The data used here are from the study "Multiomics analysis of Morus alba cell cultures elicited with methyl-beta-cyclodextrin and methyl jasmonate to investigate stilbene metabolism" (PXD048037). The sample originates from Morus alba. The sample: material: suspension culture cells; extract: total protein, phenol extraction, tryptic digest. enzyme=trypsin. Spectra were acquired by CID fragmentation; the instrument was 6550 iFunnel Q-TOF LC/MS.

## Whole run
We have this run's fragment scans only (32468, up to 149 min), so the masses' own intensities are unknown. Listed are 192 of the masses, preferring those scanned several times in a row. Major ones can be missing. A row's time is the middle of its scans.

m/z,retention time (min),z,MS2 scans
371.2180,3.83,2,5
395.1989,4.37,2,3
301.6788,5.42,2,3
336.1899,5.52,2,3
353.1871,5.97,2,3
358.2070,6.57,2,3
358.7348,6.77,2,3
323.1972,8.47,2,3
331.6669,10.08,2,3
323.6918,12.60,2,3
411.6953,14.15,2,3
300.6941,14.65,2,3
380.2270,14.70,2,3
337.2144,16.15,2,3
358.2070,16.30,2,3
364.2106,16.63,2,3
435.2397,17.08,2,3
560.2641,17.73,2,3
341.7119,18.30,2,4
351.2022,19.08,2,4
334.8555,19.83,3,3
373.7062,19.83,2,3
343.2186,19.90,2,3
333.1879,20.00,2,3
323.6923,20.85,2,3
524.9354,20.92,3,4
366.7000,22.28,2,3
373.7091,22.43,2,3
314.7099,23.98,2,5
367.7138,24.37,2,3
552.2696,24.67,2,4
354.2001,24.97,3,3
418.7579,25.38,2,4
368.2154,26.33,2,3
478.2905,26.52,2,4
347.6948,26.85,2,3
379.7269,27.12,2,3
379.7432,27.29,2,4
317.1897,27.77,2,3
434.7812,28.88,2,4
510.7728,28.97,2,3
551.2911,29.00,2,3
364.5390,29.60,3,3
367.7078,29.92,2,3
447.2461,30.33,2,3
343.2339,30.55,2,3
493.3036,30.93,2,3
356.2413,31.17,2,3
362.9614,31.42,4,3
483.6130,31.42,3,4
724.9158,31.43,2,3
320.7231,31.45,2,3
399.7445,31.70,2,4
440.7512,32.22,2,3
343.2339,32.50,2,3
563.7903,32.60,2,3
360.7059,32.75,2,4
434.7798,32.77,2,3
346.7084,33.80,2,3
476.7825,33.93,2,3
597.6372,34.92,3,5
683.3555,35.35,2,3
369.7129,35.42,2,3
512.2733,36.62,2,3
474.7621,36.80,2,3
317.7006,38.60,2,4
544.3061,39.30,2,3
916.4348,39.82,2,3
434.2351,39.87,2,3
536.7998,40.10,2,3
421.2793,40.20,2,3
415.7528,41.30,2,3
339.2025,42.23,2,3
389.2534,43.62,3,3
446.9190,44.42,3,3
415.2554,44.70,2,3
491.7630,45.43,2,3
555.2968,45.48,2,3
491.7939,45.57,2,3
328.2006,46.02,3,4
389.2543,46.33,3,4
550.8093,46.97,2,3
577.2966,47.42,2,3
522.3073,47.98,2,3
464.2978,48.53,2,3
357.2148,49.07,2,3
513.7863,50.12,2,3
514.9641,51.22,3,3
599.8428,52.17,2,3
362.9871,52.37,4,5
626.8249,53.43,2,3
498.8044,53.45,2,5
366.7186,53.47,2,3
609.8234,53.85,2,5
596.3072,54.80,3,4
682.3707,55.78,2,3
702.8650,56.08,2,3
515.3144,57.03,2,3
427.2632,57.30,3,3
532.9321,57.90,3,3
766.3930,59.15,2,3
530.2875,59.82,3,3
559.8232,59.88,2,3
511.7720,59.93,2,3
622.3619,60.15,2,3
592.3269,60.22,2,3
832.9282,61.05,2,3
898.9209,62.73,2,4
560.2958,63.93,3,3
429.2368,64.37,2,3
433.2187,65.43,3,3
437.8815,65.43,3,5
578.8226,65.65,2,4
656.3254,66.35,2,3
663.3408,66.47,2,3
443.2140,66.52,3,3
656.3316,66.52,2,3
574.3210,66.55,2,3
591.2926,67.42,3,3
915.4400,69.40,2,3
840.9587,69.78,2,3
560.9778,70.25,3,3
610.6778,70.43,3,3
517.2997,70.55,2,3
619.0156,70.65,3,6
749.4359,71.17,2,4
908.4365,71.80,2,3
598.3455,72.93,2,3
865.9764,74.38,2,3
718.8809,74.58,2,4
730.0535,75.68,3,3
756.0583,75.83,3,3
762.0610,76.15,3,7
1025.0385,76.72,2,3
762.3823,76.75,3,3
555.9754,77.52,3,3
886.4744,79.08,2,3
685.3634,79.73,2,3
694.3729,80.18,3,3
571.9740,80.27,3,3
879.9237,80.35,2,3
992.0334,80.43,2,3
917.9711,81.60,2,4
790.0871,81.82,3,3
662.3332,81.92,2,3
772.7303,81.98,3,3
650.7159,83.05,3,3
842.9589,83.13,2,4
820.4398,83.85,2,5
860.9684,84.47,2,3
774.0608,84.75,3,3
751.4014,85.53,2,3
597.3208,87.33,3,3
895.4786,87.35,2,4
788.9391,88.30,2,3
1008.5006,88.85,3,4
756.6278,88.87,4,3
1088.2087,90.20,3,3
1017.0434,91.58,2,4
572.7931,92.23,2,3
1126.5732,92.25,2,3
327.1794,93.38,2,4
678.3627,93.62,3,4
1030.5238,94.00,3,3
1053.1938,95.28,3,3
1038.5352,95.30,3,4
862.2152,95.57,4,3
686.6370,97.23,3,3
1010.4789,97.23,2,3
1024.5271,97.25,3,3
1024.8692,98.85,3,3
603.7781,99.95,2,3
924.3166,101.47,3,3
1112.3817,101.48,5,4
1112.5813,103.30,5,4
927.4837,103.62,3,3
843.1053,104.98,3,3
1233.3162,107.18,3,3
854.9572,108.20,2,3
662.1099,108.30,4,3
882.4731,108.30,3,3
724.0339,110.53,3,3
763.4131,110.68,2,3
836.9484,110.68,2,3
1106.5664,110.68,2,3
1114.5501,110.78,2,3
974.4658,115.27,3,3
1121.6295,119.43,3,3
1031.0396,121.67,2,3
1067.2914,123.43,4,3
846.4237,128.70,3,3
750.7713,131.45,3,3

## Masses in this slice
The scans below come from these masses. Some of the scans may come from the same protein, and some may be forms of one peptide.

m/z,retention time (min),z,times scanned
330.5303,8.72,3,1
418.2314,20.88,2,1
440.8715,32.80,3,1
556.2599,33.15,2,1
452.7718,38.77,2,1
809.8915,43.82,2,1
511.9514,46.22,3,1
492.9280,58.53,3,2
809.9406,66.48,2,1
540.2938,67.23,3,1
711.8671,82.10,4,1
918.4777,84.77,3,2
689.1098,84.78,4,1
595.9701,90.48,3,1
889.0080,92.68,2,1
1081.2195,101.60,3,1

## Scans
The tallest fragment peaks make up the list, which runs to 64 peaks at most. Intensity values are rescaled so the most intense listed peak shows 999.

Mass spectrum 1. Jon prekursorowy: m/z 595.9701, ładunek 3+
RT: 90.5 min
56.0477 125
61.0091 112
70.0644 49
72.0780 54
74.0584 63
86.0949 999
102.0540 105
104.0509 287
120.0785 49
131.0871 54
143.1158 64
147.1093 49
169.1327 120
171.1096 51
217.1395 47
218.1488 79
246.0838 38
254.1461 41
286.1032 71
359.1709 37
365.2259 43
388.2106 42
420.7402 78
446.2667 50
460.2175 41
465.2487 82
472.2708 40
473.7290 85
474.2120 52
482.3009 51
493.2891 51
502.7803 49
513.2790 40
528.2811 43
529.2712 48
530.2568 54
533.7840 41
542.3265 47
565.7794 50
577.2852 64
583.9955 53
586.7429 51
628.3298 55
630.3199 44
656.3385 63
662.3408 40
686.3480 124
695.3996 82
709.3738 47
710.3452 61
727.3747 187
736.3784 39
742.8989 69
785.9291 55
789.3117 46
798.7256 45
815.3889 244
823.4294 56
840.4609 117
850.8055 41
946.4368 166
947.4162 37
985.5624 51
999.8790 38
Proposed sequence: MNLTPVALMEGTYFAK
ID confidence: 99%
Peak annotations: Imm-P 70.0644, Imm-V 72.0780, y1++ 74.0584, Imm-L/I 86.0949, Imm-E 102.0540, Imm-M 104.0509, Imm-F 120.0785, y1 147.1093, y2 218.1488, b3 359.1709, b4 460.2175, y4 528.2811, y9++ 530.2568, y10++ 565.7794, b6 656.3385, y6 686.3480, b7-H2O 709.3738, b7-NH3 710.3452, b7 727.3747, y7 815.3889, b8-NH3 823.4294, b8 840.4609, y8 946.4368

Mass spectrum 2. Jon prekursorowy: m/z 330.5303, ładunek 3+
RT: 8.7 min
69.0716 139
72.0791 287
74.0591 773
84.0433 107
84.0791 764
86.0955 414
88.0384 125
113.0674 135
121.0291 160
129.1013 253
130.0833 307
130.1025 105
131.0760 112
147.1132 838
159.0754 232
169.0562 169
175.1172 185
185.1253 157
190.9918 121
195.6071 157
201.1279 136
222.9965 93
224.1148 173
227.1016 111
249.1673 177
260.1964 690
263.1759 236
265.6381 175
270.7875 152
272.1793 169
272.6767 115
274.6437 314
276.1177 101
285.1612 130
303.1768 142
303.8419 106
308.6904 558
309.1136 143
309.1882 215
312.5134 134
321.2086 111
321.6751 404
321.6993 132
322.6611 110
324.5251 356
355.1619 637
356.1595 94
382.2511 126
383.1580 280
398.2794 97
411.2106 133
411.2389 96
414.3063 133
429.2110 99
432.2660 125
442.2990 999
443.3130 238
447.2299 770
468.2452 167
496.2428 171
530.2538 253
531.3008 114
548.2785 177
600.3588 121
Proposed sequence: KVTITGSQR
ID confidence: 98%
Peak annotations: Imm-V 72.0791, Imm-T 74.0591, Imm-Q-NH3 84.0433, Imm-K-NH3 84.0791, Imm-L/I 86.0955, y1 175.1172, y3++ 195.6071, y4++ 224.1148, b5-H2O++ 263.1759, y5-H2O++ 265.6381, b5++ 272.1793, y5++ 274.6437, y2 303.1768, p-H2O+++ 324.5251, a4 414.3063, b4 442.2990, y4 447.2299, y5 548.2785

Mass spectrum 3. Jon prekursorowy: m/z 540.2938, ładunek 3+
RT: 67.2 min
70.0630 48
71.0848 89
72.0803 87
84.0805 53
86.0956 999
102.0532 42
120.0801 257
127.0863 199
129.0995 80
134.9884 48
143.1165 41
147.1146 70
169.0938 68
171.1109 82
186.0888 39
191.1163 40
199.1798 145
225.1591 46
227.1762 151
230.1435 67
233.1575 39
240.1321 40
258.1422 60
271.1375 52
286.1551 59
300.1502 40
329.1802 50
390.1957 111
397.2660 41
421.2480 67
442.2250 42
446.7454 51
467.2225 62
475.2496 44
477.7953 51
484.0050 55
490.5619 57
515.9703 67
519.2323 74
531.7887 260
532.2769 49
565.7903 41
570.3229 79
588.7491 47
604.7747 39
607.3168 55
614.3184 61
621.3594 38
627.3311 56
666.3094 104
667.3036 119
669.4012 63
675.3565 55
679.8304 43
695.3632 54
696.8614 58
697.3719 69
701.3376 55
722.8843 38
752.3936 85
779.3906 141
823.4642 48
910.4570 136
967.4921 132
Proposed sequence: LLTNAGVK[Carbamyl]LFEGEGK
ID confidence: 90%
Peak annotations: Imm-V 72.0803, Imm-K-NH3 84.0805, Imm-L/I 86.0956, Imm-F 120.0801, y1 147.1146, internal-NA 186.0888, a2 199.1798, b2 227.1762, internal-LTN 329.1802, y4 390.1957, y5 519.2323, b6 570.3229, y6 666.3094, b7 669.4012, y13++ 696.8614, y7 779.3906, b8-NH3 823.4642

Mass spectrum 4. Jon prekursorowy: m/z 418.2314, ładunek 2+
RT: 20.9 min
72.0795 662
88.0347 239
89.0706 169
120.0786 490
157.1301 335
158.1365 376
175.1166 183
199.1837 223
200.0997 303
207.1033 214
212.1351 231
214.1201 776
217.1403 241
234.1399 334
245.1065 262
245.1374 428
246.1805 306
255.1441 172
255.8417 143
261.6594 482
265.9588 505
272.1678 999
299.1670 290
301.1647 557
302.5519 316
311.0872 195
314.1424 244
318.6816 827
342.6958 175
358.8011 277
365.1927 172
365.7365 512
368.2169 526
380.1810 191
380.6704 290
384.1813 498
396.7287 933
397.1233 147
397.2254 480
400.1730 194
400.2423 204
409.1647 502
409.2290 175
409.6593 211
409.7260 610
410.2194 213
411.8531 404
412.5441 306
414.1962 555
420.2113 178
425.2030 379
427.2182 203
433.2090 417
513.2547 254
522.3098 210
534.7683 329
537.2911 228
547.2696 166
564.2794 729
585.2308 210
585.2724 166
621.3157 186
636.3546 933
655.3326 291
Proposed sequence: [Carbamyl]-GVNLHPR
ID confidence: 85%
Peak annotations: Imm-V 72.0795, y1 175.1166, b2 200.0997, y2-NH3 255.1441, y4++ 261.6594, y2 272.1678, b3 314.1424, y5++ 318.6816, internal-NLH 365.1927, y6++ 368.2169, y3 409.2290, b4 427.2182, y4 522.3098, b5-NH3 547.2696, b5 564.2794, y5 636.3546

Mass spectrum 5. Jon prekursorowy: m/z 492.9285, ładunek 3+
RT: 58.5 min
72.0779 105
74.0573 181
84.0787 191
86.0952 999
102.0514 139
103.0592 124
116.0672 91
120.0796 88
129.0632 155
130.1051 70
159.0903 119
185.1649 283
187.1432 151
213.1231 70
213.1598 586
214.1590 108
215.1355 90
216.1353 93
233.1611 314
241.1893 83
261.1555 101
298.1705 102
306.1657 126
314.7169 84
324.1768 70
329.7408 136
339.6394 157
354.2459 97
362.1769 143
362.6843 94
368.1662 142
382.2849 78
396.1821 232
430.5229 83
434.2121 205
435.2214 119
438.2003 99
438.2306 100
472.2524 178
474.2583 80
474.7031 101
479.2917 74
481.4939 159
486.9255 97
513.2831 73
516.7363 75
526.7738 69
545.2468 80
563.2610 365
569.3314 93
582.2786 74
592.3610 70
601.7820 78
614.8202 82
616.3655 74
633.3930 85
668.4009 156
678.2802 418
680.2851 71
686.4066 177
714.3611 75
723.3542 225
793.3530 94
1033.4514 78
Proposed sequence: LVTLTGTLDEQMR
ID confidence: 99%
Peak annotations: Imm-V 72.0779, Imm-L/I 86.0952, a2 185.1649, internal-TL-CO 187.1432, b2 213.1598, internal-TL 215.1355, y5++ 339.6394, y6++ 396.1821, y3 434.2121, y7-NH3++ 438.2003, p-H2O+++ 486.9255, y9-H2O++ 516.7363, y4-H2O 545.2468, y4 563.2610, y10++ 582.2786, b7-H2O 668.4009, y5 678.2802, b7 686.4066, y9-NH3 1033.4514

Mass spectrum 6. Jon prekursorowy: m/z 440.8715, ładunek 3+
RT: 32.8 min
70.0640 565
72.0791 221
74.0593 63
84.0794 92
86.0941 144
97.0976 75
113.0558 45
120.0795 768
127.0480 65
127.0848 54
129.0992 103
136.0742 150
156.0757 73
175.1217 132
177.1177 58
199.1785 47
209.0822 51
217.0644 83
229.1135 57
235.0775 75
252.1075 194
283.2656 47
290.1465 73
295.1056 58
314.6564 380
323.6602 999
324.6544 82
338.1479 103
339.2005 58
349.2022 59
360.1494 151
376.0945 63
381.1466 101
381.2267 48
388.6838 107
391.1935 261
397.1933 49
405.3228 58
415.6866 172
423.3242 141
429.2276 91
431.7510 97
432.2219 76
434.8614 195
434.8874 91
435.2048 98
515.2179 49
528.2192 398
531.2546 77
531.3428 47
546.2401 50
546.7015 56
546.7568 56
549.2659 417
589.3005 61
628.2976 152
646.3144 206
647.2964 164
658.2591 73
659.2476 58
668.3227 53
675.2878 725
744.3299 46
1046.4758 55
Proposed sequence: NHEFFPGTTDR
ID confidence: 99%
Peak annotations: Imm-P 70.0640, Imm-T 74.0593, Imm-F 120.0795, y1 175.1217, b2 252.1075, y2 290.1465, y6-H2O++ 314.6564, y6++ 323.6602, b5++ 338.1479, b3 381.1466, y7-NH3++ 388.6838, y3 391.1935, y7++ 397.1933, p-H2O+++ 434.8614, b4 528.2192, y5-H2O 531.2546, y5 549.2659, y6-H2O 628.2976, y6 646.3144, a5 647.2964, b5-NH3 658.2591, b5 675.2878

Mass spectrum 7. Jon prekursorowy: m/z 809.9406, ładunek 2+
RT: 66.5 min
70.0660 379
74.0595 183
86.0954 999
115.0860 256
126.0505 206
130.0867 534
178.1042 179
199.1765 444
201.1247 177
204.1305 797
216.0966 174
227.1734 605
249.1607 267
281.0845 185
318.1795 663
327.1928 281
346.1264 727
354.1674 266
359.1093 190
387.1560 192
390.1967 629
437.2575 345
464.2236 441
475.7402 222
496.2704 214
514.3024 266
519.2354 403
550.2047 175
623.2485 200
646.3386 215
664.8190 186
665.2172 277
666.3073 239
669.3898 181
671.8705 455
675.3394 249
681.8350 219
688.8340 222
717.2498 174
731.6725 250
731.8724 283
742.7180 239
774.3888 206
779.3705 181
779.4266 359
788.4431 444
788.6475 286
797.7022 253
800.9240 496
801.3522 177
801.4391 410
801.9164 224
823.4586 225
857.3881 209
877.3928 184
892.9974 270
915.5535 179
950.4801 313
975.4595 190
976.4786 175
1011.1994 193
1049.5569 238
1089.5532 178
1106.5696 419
The same neutral mass as scan 3, in a different charge state. Recurring here: scan 3's b2, b7, y4, y5 and y6.
Proposed sequence: LLTNAGVK[Carbamyl]LFEGEGK
ID confidence: 90%
Peak annotations: Imm-T 74.0595, Imm-L/I 86.0954, y1-NH3 130.0867, a2 199.1765, y2 204.1305, b2 227.1734, y4 390.1967, y8++ 475.7402, b5-NH3 496.2704, y5 519.2354, y12++ 646.3386, y6 666.3073, b7 669.3898, p-H2O++ 800.9240, p-NH3++ 801.4391, b8-NH3 823.4586, y8 950.4801, y9 1049.5569, y10-NH3 1089.5532, y10 1106.5696

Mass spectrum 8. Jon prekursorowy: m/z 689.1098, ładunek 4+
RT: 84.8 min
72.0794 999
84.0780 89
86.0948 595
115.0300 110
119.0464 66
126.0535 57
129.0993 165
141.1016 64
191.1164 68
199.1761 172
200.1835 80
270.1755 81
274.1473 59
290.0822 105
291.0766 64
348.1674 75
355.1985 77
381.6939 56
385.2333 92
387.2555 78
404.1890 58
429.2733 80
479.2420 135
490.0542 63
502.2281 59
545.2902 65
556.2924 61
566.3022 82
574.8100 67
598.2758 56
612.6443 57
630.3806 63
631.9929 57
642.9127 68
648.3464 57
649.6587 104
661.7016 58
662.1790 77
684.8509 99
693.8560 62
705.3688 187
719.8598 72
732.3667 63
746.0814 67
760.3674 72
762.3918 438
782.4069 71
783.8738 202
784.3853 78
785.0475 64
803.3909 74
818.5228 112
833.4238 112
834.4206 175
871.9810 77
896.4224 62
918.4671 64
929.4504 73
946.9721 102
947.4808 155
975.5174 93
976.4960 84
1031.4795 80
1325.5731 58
Proposed sequence: VGIC[Carbamidomethyl]ELPFHPISSEVIGGVGGTC[Carbamidomethyl]VIR
ID confidence: 90%
Peak annotations: Imm-V 72.0794, Imm-L/I 86.0948, a2 129.0993, b3 270.1755, y7++ 381.6939, y10-H2O++ 479.2420, y5 648.3464, p-NH3++++ 684.8509, y14-NH3++ 693.8560, y6 705.3688, y7 762.3918, b14++ 783.8738, b15++ 833.4238, y9 918.4671, b18++ 946.9721, b18++ M+1 947.4808, y10 975.5174

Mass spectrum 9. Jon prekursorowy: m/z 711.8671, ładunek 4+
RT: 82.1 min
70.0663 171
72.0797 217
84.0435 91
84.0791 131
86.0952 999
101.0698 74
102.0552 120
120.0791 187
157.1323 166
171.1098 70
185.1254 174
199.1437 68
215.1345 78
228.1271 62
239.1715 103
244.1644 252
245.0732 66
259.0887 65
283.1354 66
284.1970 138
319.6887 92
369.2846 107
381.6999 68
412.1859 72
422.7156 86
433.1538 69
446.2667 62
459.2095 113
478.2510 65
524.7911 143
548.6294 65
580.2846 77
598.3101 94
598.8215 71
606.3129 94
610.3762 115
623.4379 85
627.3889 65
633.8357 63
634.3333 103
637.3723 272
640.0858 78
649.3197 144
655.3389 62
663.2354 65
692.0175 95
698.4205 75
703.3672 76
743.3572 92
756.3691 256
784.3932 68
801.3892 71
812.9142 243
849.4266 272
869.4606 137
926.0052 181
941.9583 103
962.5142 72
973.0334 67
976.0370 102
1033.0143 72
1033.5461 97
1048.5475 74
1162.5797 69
Proposed sequence: AQRPAIPGQEFAITSDEALSLEEFPK
ID confidence: 90%
Peak annotations: Imm-P 70.0663, Imm-E-H2O 84.0435, Imm-K-NH3 84.0791, Imm-L/I 86.0952, Imm-Q 101.0698, Imm-E 102.0552, Imm-F 120.0791, y2 244.1644, internal-PGQ 283.1354, y6++ 381.6999, internal-TSDE 433.1538, b11++ 598.3101, b12++ 633.8357, b6 637.3723, y5 649.3197, y7 849.4266, b18++ 941.9583, y8 962.5142, b20-H2O++ 1033.0143, y9 1033.5461, b10 1048.5475, y10 1162.5797

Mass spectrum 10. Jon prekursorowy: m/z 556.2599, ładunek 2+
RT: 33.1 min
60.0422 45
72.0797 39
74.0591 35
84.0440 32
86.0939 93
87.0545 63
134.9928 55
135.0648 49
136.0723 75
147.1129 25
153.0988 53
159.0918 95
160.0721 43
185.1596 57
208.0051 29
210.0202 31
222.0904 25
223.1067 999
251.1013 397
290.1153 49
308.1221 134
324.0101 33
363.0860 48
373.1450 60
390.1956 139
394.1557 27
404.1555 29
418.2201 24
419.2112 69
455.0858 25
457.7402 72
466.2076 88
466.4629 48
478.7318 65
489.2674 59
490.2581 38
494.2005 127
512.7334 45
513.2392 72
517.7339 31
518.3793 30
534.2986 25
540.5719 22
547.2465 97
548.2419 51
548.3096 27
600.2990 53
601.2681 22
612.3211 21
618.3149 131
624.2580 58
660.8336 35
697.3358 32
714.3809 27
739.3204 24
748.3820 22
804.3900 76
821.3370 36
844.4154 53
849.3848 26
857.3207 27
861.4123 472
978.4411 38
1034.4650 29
Proposed sequence: SYGWEVNEK
ID confidence: 99%
Peak annotations: Imm-V 72.0797, Imm-E-H2O 84.0440, Imm-N 87.0545, y1 147.1129, Imm-W 159.0918, a2 223.1067, b2 251.1013, b3-H2O 290.1153, b3 308.1221, y3 390.1956, a4 466.2076, y4 489.2674, b4 494.2005, y8++ 512.7334, p-H2O++ 547.2465, y5-H2O 600.2990, y5 618.3149, y6 804.3900, y7 861.4123

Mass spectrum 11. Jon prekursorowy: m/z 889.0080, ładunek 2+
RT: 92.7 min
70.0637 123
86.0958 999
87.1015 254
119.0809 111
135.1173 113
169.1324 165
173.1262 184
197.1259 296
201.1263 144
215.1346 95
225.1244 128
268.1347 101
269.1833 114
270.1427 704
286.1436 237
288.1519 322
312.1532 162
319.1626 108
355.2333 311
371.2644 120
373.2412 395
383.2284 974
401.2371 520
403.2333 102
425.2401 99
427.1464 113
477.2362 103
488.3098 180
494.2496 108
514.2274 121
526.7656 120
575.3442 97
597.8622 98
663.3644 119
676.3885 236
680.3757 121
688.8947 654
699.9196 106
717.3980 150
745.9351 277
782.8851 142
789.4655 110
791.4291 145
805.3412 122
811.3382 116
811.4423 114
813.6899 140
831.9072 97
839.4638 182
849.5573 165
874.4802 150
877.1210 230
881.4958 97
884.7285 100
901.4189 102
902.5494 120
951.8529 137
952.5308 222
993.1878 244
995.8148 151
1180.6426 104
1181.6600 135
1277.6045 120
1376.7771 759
Proposed sequence: ISSIPVDLIYTSSLIR
ID confidence: 99%
Peak annotations: Imm-P 70.0637, Imm-L/I 86.0958, internal-PV-CO 169.1324, a2 173.1262, internal-PV 197.1259, b2 201.1263, b3-H2O 270.1427, b3 288.1519, internal-PVD 312.1532, a4 373.2412, b4-H2O 383.2284, b4 401.2371, y4 488.3098, y5 575.3442, y6 676.3885, y12-NH3++ 680.3757, y12++ 688.8947, y7 839.4638, y8 952.5308, y10 1180.6426, y12 1376.7771

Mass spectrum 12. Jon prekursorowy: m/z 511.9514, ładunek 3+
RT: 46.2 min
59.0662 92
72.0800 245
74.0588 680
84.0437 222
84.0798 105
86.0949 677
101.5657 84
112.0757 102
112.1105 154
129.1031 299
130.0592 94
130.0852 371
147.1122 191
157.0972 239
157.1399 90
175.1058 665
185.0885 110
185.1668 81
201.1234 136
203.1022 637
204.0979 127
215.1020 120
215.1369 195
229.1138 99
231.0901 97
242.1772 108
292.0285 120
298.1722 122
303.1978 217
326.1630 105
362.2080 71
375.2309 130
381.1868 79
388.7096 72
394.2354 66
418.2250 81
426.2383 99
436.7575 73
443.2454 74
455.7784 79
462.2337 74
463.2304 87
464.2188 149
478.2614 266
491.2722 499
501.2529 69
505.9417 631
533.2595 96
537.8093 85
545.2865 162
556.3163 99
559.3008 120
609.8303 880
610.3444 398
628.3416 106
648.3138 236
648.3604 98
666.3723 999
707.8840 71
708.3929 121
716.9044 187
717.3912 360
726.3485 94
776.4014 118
Proposed sequence: TTITEVIKTEDGVK
ID confidence: 99%
Peak annotations: Imm-V 72.0800, y1++ 74.0588, Imm-E-H2O 84.0437, Imm-K-NH3 84.0798, Imm-L/I 86.0949, y1-H2O 129.1031, y1-NH3 130.0852, y1 147.1122, internal-GV 157.0972, a2 175.1058, b2-H2O 185.0885, b2 203.1022, internal-TI 215.1369, b3-H2O 298.1722, y3 303.1978, y7++ 388.7096, y4 418.2250, internal-ITEV 443.2454, y13+++ 478.2614, p-H2O+++ 505.9417, y10++ 559.3008, y11++ 609.8303, y6 648.3138, y12++ 666.3723, y13-H2O++ 707.8840, y13-NH3++ 708.3929, y13++ 716.9044, y7 776.4014

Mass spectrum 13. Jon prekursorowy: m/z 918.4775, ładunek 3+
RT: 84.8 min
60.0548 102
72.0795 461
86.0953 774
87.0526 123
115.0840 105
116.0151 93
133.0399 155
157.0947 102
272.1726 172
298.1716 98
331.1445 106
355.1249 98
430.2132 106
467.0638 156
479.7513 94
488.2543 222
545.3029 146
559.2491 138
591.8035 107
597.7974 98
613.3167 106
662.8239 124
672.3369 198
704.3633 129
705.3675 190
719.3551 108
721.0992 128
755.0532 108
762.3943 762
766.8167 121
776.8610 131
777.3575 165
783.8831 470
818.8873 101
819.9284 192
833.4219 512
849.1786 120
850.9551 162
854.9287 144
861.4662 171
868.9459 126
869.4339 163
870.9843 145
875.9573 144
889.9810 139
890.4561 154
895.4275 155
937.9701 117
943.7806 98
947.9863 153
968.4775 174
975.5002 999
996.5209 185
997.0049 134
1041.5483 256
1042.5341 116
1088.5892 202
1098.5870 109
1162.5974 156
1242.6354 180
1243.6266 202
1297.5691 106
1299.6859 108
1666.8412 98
The same neutral mass as scan 8, in a different charge state and at about the same time. Recurring here: that scan's b14++, b15++, y6, y7 and y10.
Proposed sequence: VGIC[Carbamidomethyl]ELPFHPISSEVIGGVGGTC[Carbamidomethyl]VIR
ID confidence: 99%
Peak annotations: Imm-V 72.0795, Imm-L/I 86.0953, b2 157.0947, internal-GIC[Carbamidomethyl] 331.1445, b4 430.2132, y10-NH3++ 479.7513, y10++ 488.2543, b5 559.2491, internal-PISSEV 613.3167, b6 672.3369, y6 705.3675, b13++ 719.3551, y7 762.3943, b14++ 783.8831, b15++ 833.4219, y17++ 850.9551, y8 861.4662, b18-H2O++ 937.9701, y10 975.5002, b19++ 996.5209, y20++ 1041.5483, y11 1088.5892, y22++ 1162.5974, y23++ 1242.6354, y13-NH3 1299.6859

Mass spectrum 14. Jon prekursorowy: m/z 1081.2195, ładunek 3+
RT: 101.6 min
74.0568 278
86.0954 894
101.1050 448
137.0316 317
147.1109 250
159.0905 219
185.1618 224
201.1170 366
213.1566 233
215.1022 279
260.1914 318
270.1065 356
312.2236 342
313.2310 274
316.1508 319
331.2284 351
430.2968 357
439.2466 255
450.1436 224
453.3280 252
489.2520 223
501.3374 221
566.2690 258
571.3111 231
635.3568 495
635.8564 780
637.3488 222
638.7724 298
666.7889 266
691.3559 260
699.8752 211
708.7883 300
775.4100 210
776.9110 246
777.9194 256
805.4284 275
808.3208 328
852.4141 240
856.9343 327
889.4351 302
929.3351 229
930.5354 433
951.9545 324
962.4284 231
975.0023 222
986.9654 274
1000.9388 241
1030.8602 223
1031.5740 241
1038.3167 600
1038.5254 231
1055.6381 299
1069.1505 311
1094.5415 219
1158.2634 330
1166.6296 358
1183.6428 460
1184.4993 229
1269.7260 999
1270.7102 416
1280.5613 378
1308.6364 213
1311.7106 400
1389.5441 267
Proposed sequence: LVVDAETDKVLGASMCGPDAPEIMQGIAVALK
ID confidence: 90%
Peak annotations: Imm-L/I 86.0954, Imm-K 101.1050, y1 147.1109, a2 185.1618, b2 213.1566, y2 260.1914, internal-GPD 270.1065, b3 312.2236, y3 331.2284, y4 430.2968, y5 501.3374, y12++ 635.3568, b14-NH3++ 691.3559, b14++ 699.8752, y15++ 776.9110, y16++ 805.4284, y17++ 856.9343, y9 930.5354, b20++ 986.9654, b11-NH3 1166.6296, b11 1183.6428, y12 1269.7260, b13 1311.7106

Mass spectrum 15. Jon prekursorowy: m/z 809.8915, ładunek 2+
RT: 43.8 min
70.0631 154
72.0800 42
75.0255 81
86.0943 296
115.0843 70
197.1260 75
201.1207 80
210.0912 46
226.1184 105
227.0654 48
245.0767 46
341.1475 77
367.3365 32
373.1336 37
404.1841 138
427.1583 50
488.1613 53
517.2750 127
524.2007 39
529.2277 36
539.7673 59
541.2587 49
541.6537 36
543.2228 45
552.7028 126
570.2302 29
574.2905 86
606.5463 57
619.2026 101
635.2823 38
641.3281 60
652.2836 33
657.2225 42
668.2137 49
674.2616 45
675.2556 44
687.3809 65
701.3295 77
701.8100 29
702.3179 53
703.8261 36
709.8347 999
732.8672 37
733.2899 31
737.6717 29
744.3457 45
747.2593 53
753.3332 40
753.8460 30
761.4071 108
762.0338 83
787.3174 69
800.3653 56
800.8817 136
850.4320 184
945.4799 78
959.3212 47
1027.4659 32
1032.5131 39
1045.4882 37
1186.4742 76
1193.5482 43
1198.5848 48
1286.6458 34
Proposed sequence: ISPQDNNYLGINDR
ID confidence: 99%
Peak annotations: Imm-P 70.0631, Imm-L/I 86.0943, b2 201.1207, internal-PQ 226.1184, y3 404.1841, y4 517.2750, y9++ 539.7673, b5 541.2587, y5 574.2905, y6 687.3809, y12-NH3++ 701.3295, y12++ 709.8347, y13-H2O++ 744.3457, p-H2O++ 800.8817, y7 850.4320, b9-H2O 1027.4659, b9 1045.4882, y10 1193.5482, b11-NH3 1198.5848

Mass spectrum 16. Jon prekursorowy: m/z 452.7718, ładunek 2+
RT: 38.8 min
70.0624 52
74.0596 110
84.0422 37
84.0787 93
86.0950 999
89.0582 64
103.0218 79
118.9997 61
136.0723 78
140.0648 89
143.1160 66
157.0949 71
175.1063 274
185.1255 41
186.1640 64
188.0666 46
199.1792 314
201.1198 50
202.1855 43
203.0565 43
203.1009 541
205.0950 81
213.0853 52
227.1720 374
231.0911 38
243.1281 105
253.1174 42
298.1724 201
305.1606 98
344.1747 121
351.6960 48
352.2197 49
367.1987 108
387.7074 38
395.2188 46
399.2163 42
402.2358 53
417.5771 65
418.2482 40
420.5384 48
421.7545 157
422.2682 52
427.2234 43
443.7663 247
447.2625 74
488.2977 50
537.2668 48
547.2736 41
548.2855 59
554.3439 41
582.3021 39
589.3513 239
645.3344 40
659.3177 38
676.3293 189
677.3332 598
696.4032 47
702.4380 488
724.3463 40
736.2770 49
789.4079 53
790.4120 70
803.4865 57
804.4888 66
Proposed sequence: TTITEVIK
ID confidence: 90%
Peak annotations: a1 74.0596, Imm-K-NH3 84.0787, Imm-L/I 86.0950, a2 175.1063, b2 203.1009, b3-H2O 298.1724, b4-H2O 399.2163, p-H2O++ 443.7663, y4 488.2977, y5 589.3513, b6 645.3344, y6 702.4380, y7 803.4865

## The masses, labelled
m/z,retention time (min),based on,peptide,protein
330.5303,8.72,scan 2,KVTITGSQR,RNA-binding protein Nova-1 (W9QT90)
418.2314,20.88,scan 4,[Carbamyl]-GVNLHPR,Glutathione reductase (A0A6G8IU05)
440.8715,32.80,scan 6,NHEFFPGTTDR,RNA-binding protein Nova-1 (W9QT90)
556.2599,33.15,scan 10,SYGWEVNEK,Glutathione reductase (A0A6G8IU05)
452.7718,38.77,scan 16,TTITEVIK,Glutathione reductase (A0A6G8IU05)
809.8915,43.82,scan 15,ISPQDNNYLGINDR,RNA-binding protein Nova-1 (W9QT90)
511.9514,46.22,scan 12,TTITEVIKTEDGVK,Glutathione reductase (A0A6G8IU05)
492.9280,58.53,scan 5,LVTLTGTLDEQMR,RNA-binding protein Nova-1 (W9QT90)
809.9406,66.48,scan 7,LLTNAGVK[Carbamyl]LFEGEGK,Glutathione reductase (A0A6G8IU05)
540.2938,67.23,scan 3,LLTNAGVK[Carbamyl]LFEGEGK,Glutathione reductase (A0A6G8IU05)
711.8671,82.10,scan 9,AQRPAIPGQEFAITSDEALSLEEFPK,Glutathione reductase (A0A6G8IU05)
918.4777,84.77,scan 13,VGIC[Carbamidomethyl]ELPFHPISSEVIGGVGGTC[Carbamidomethyl]VIR,Glutathione reductase (A0A6G8IU05)
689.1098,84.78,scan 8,VGIC[Carbamidomethyl]ELPFHPISSEVIGGVGGTC[Carbamidomethyl]VIR,Glutathione reductase (A0A6G8IU05)
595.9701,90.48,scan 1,MNLTPVALMEGTYFAK,Glutathione reductase (A0A6G8IU05)
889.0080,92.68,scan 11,ISSIPVDLIYTSSLIR,"phosphoglycerate mutase (2,3-diphosphoglycerate-dependent) (W9QVZ8)"
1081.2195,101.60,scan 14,LVVDAETDKVLGASMCGPDAPEIMQGIAVALK,Glutathione reductase (A0A6G8IU05)

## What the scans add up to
- Scans 1, 3, 4, 7, 8, 9, 10, 12, 13, 14 and 16: 9 peptides of Glutathione reductase (GR, A0A6G8IU05, Morus alba). These scans cover residues 48-73, 96-104, 130-144, 176-201, 255-275, 340-355 and 423-454 of its 496 residues.
- Scans 2, 5, 6 and 15: 4 peptides of RNA-binding protein Nova-1 (L484_007994, W9QT90, Morus notabilis). These scans cover residues 88-98, 171-197 and 318-326 of its 349 residues.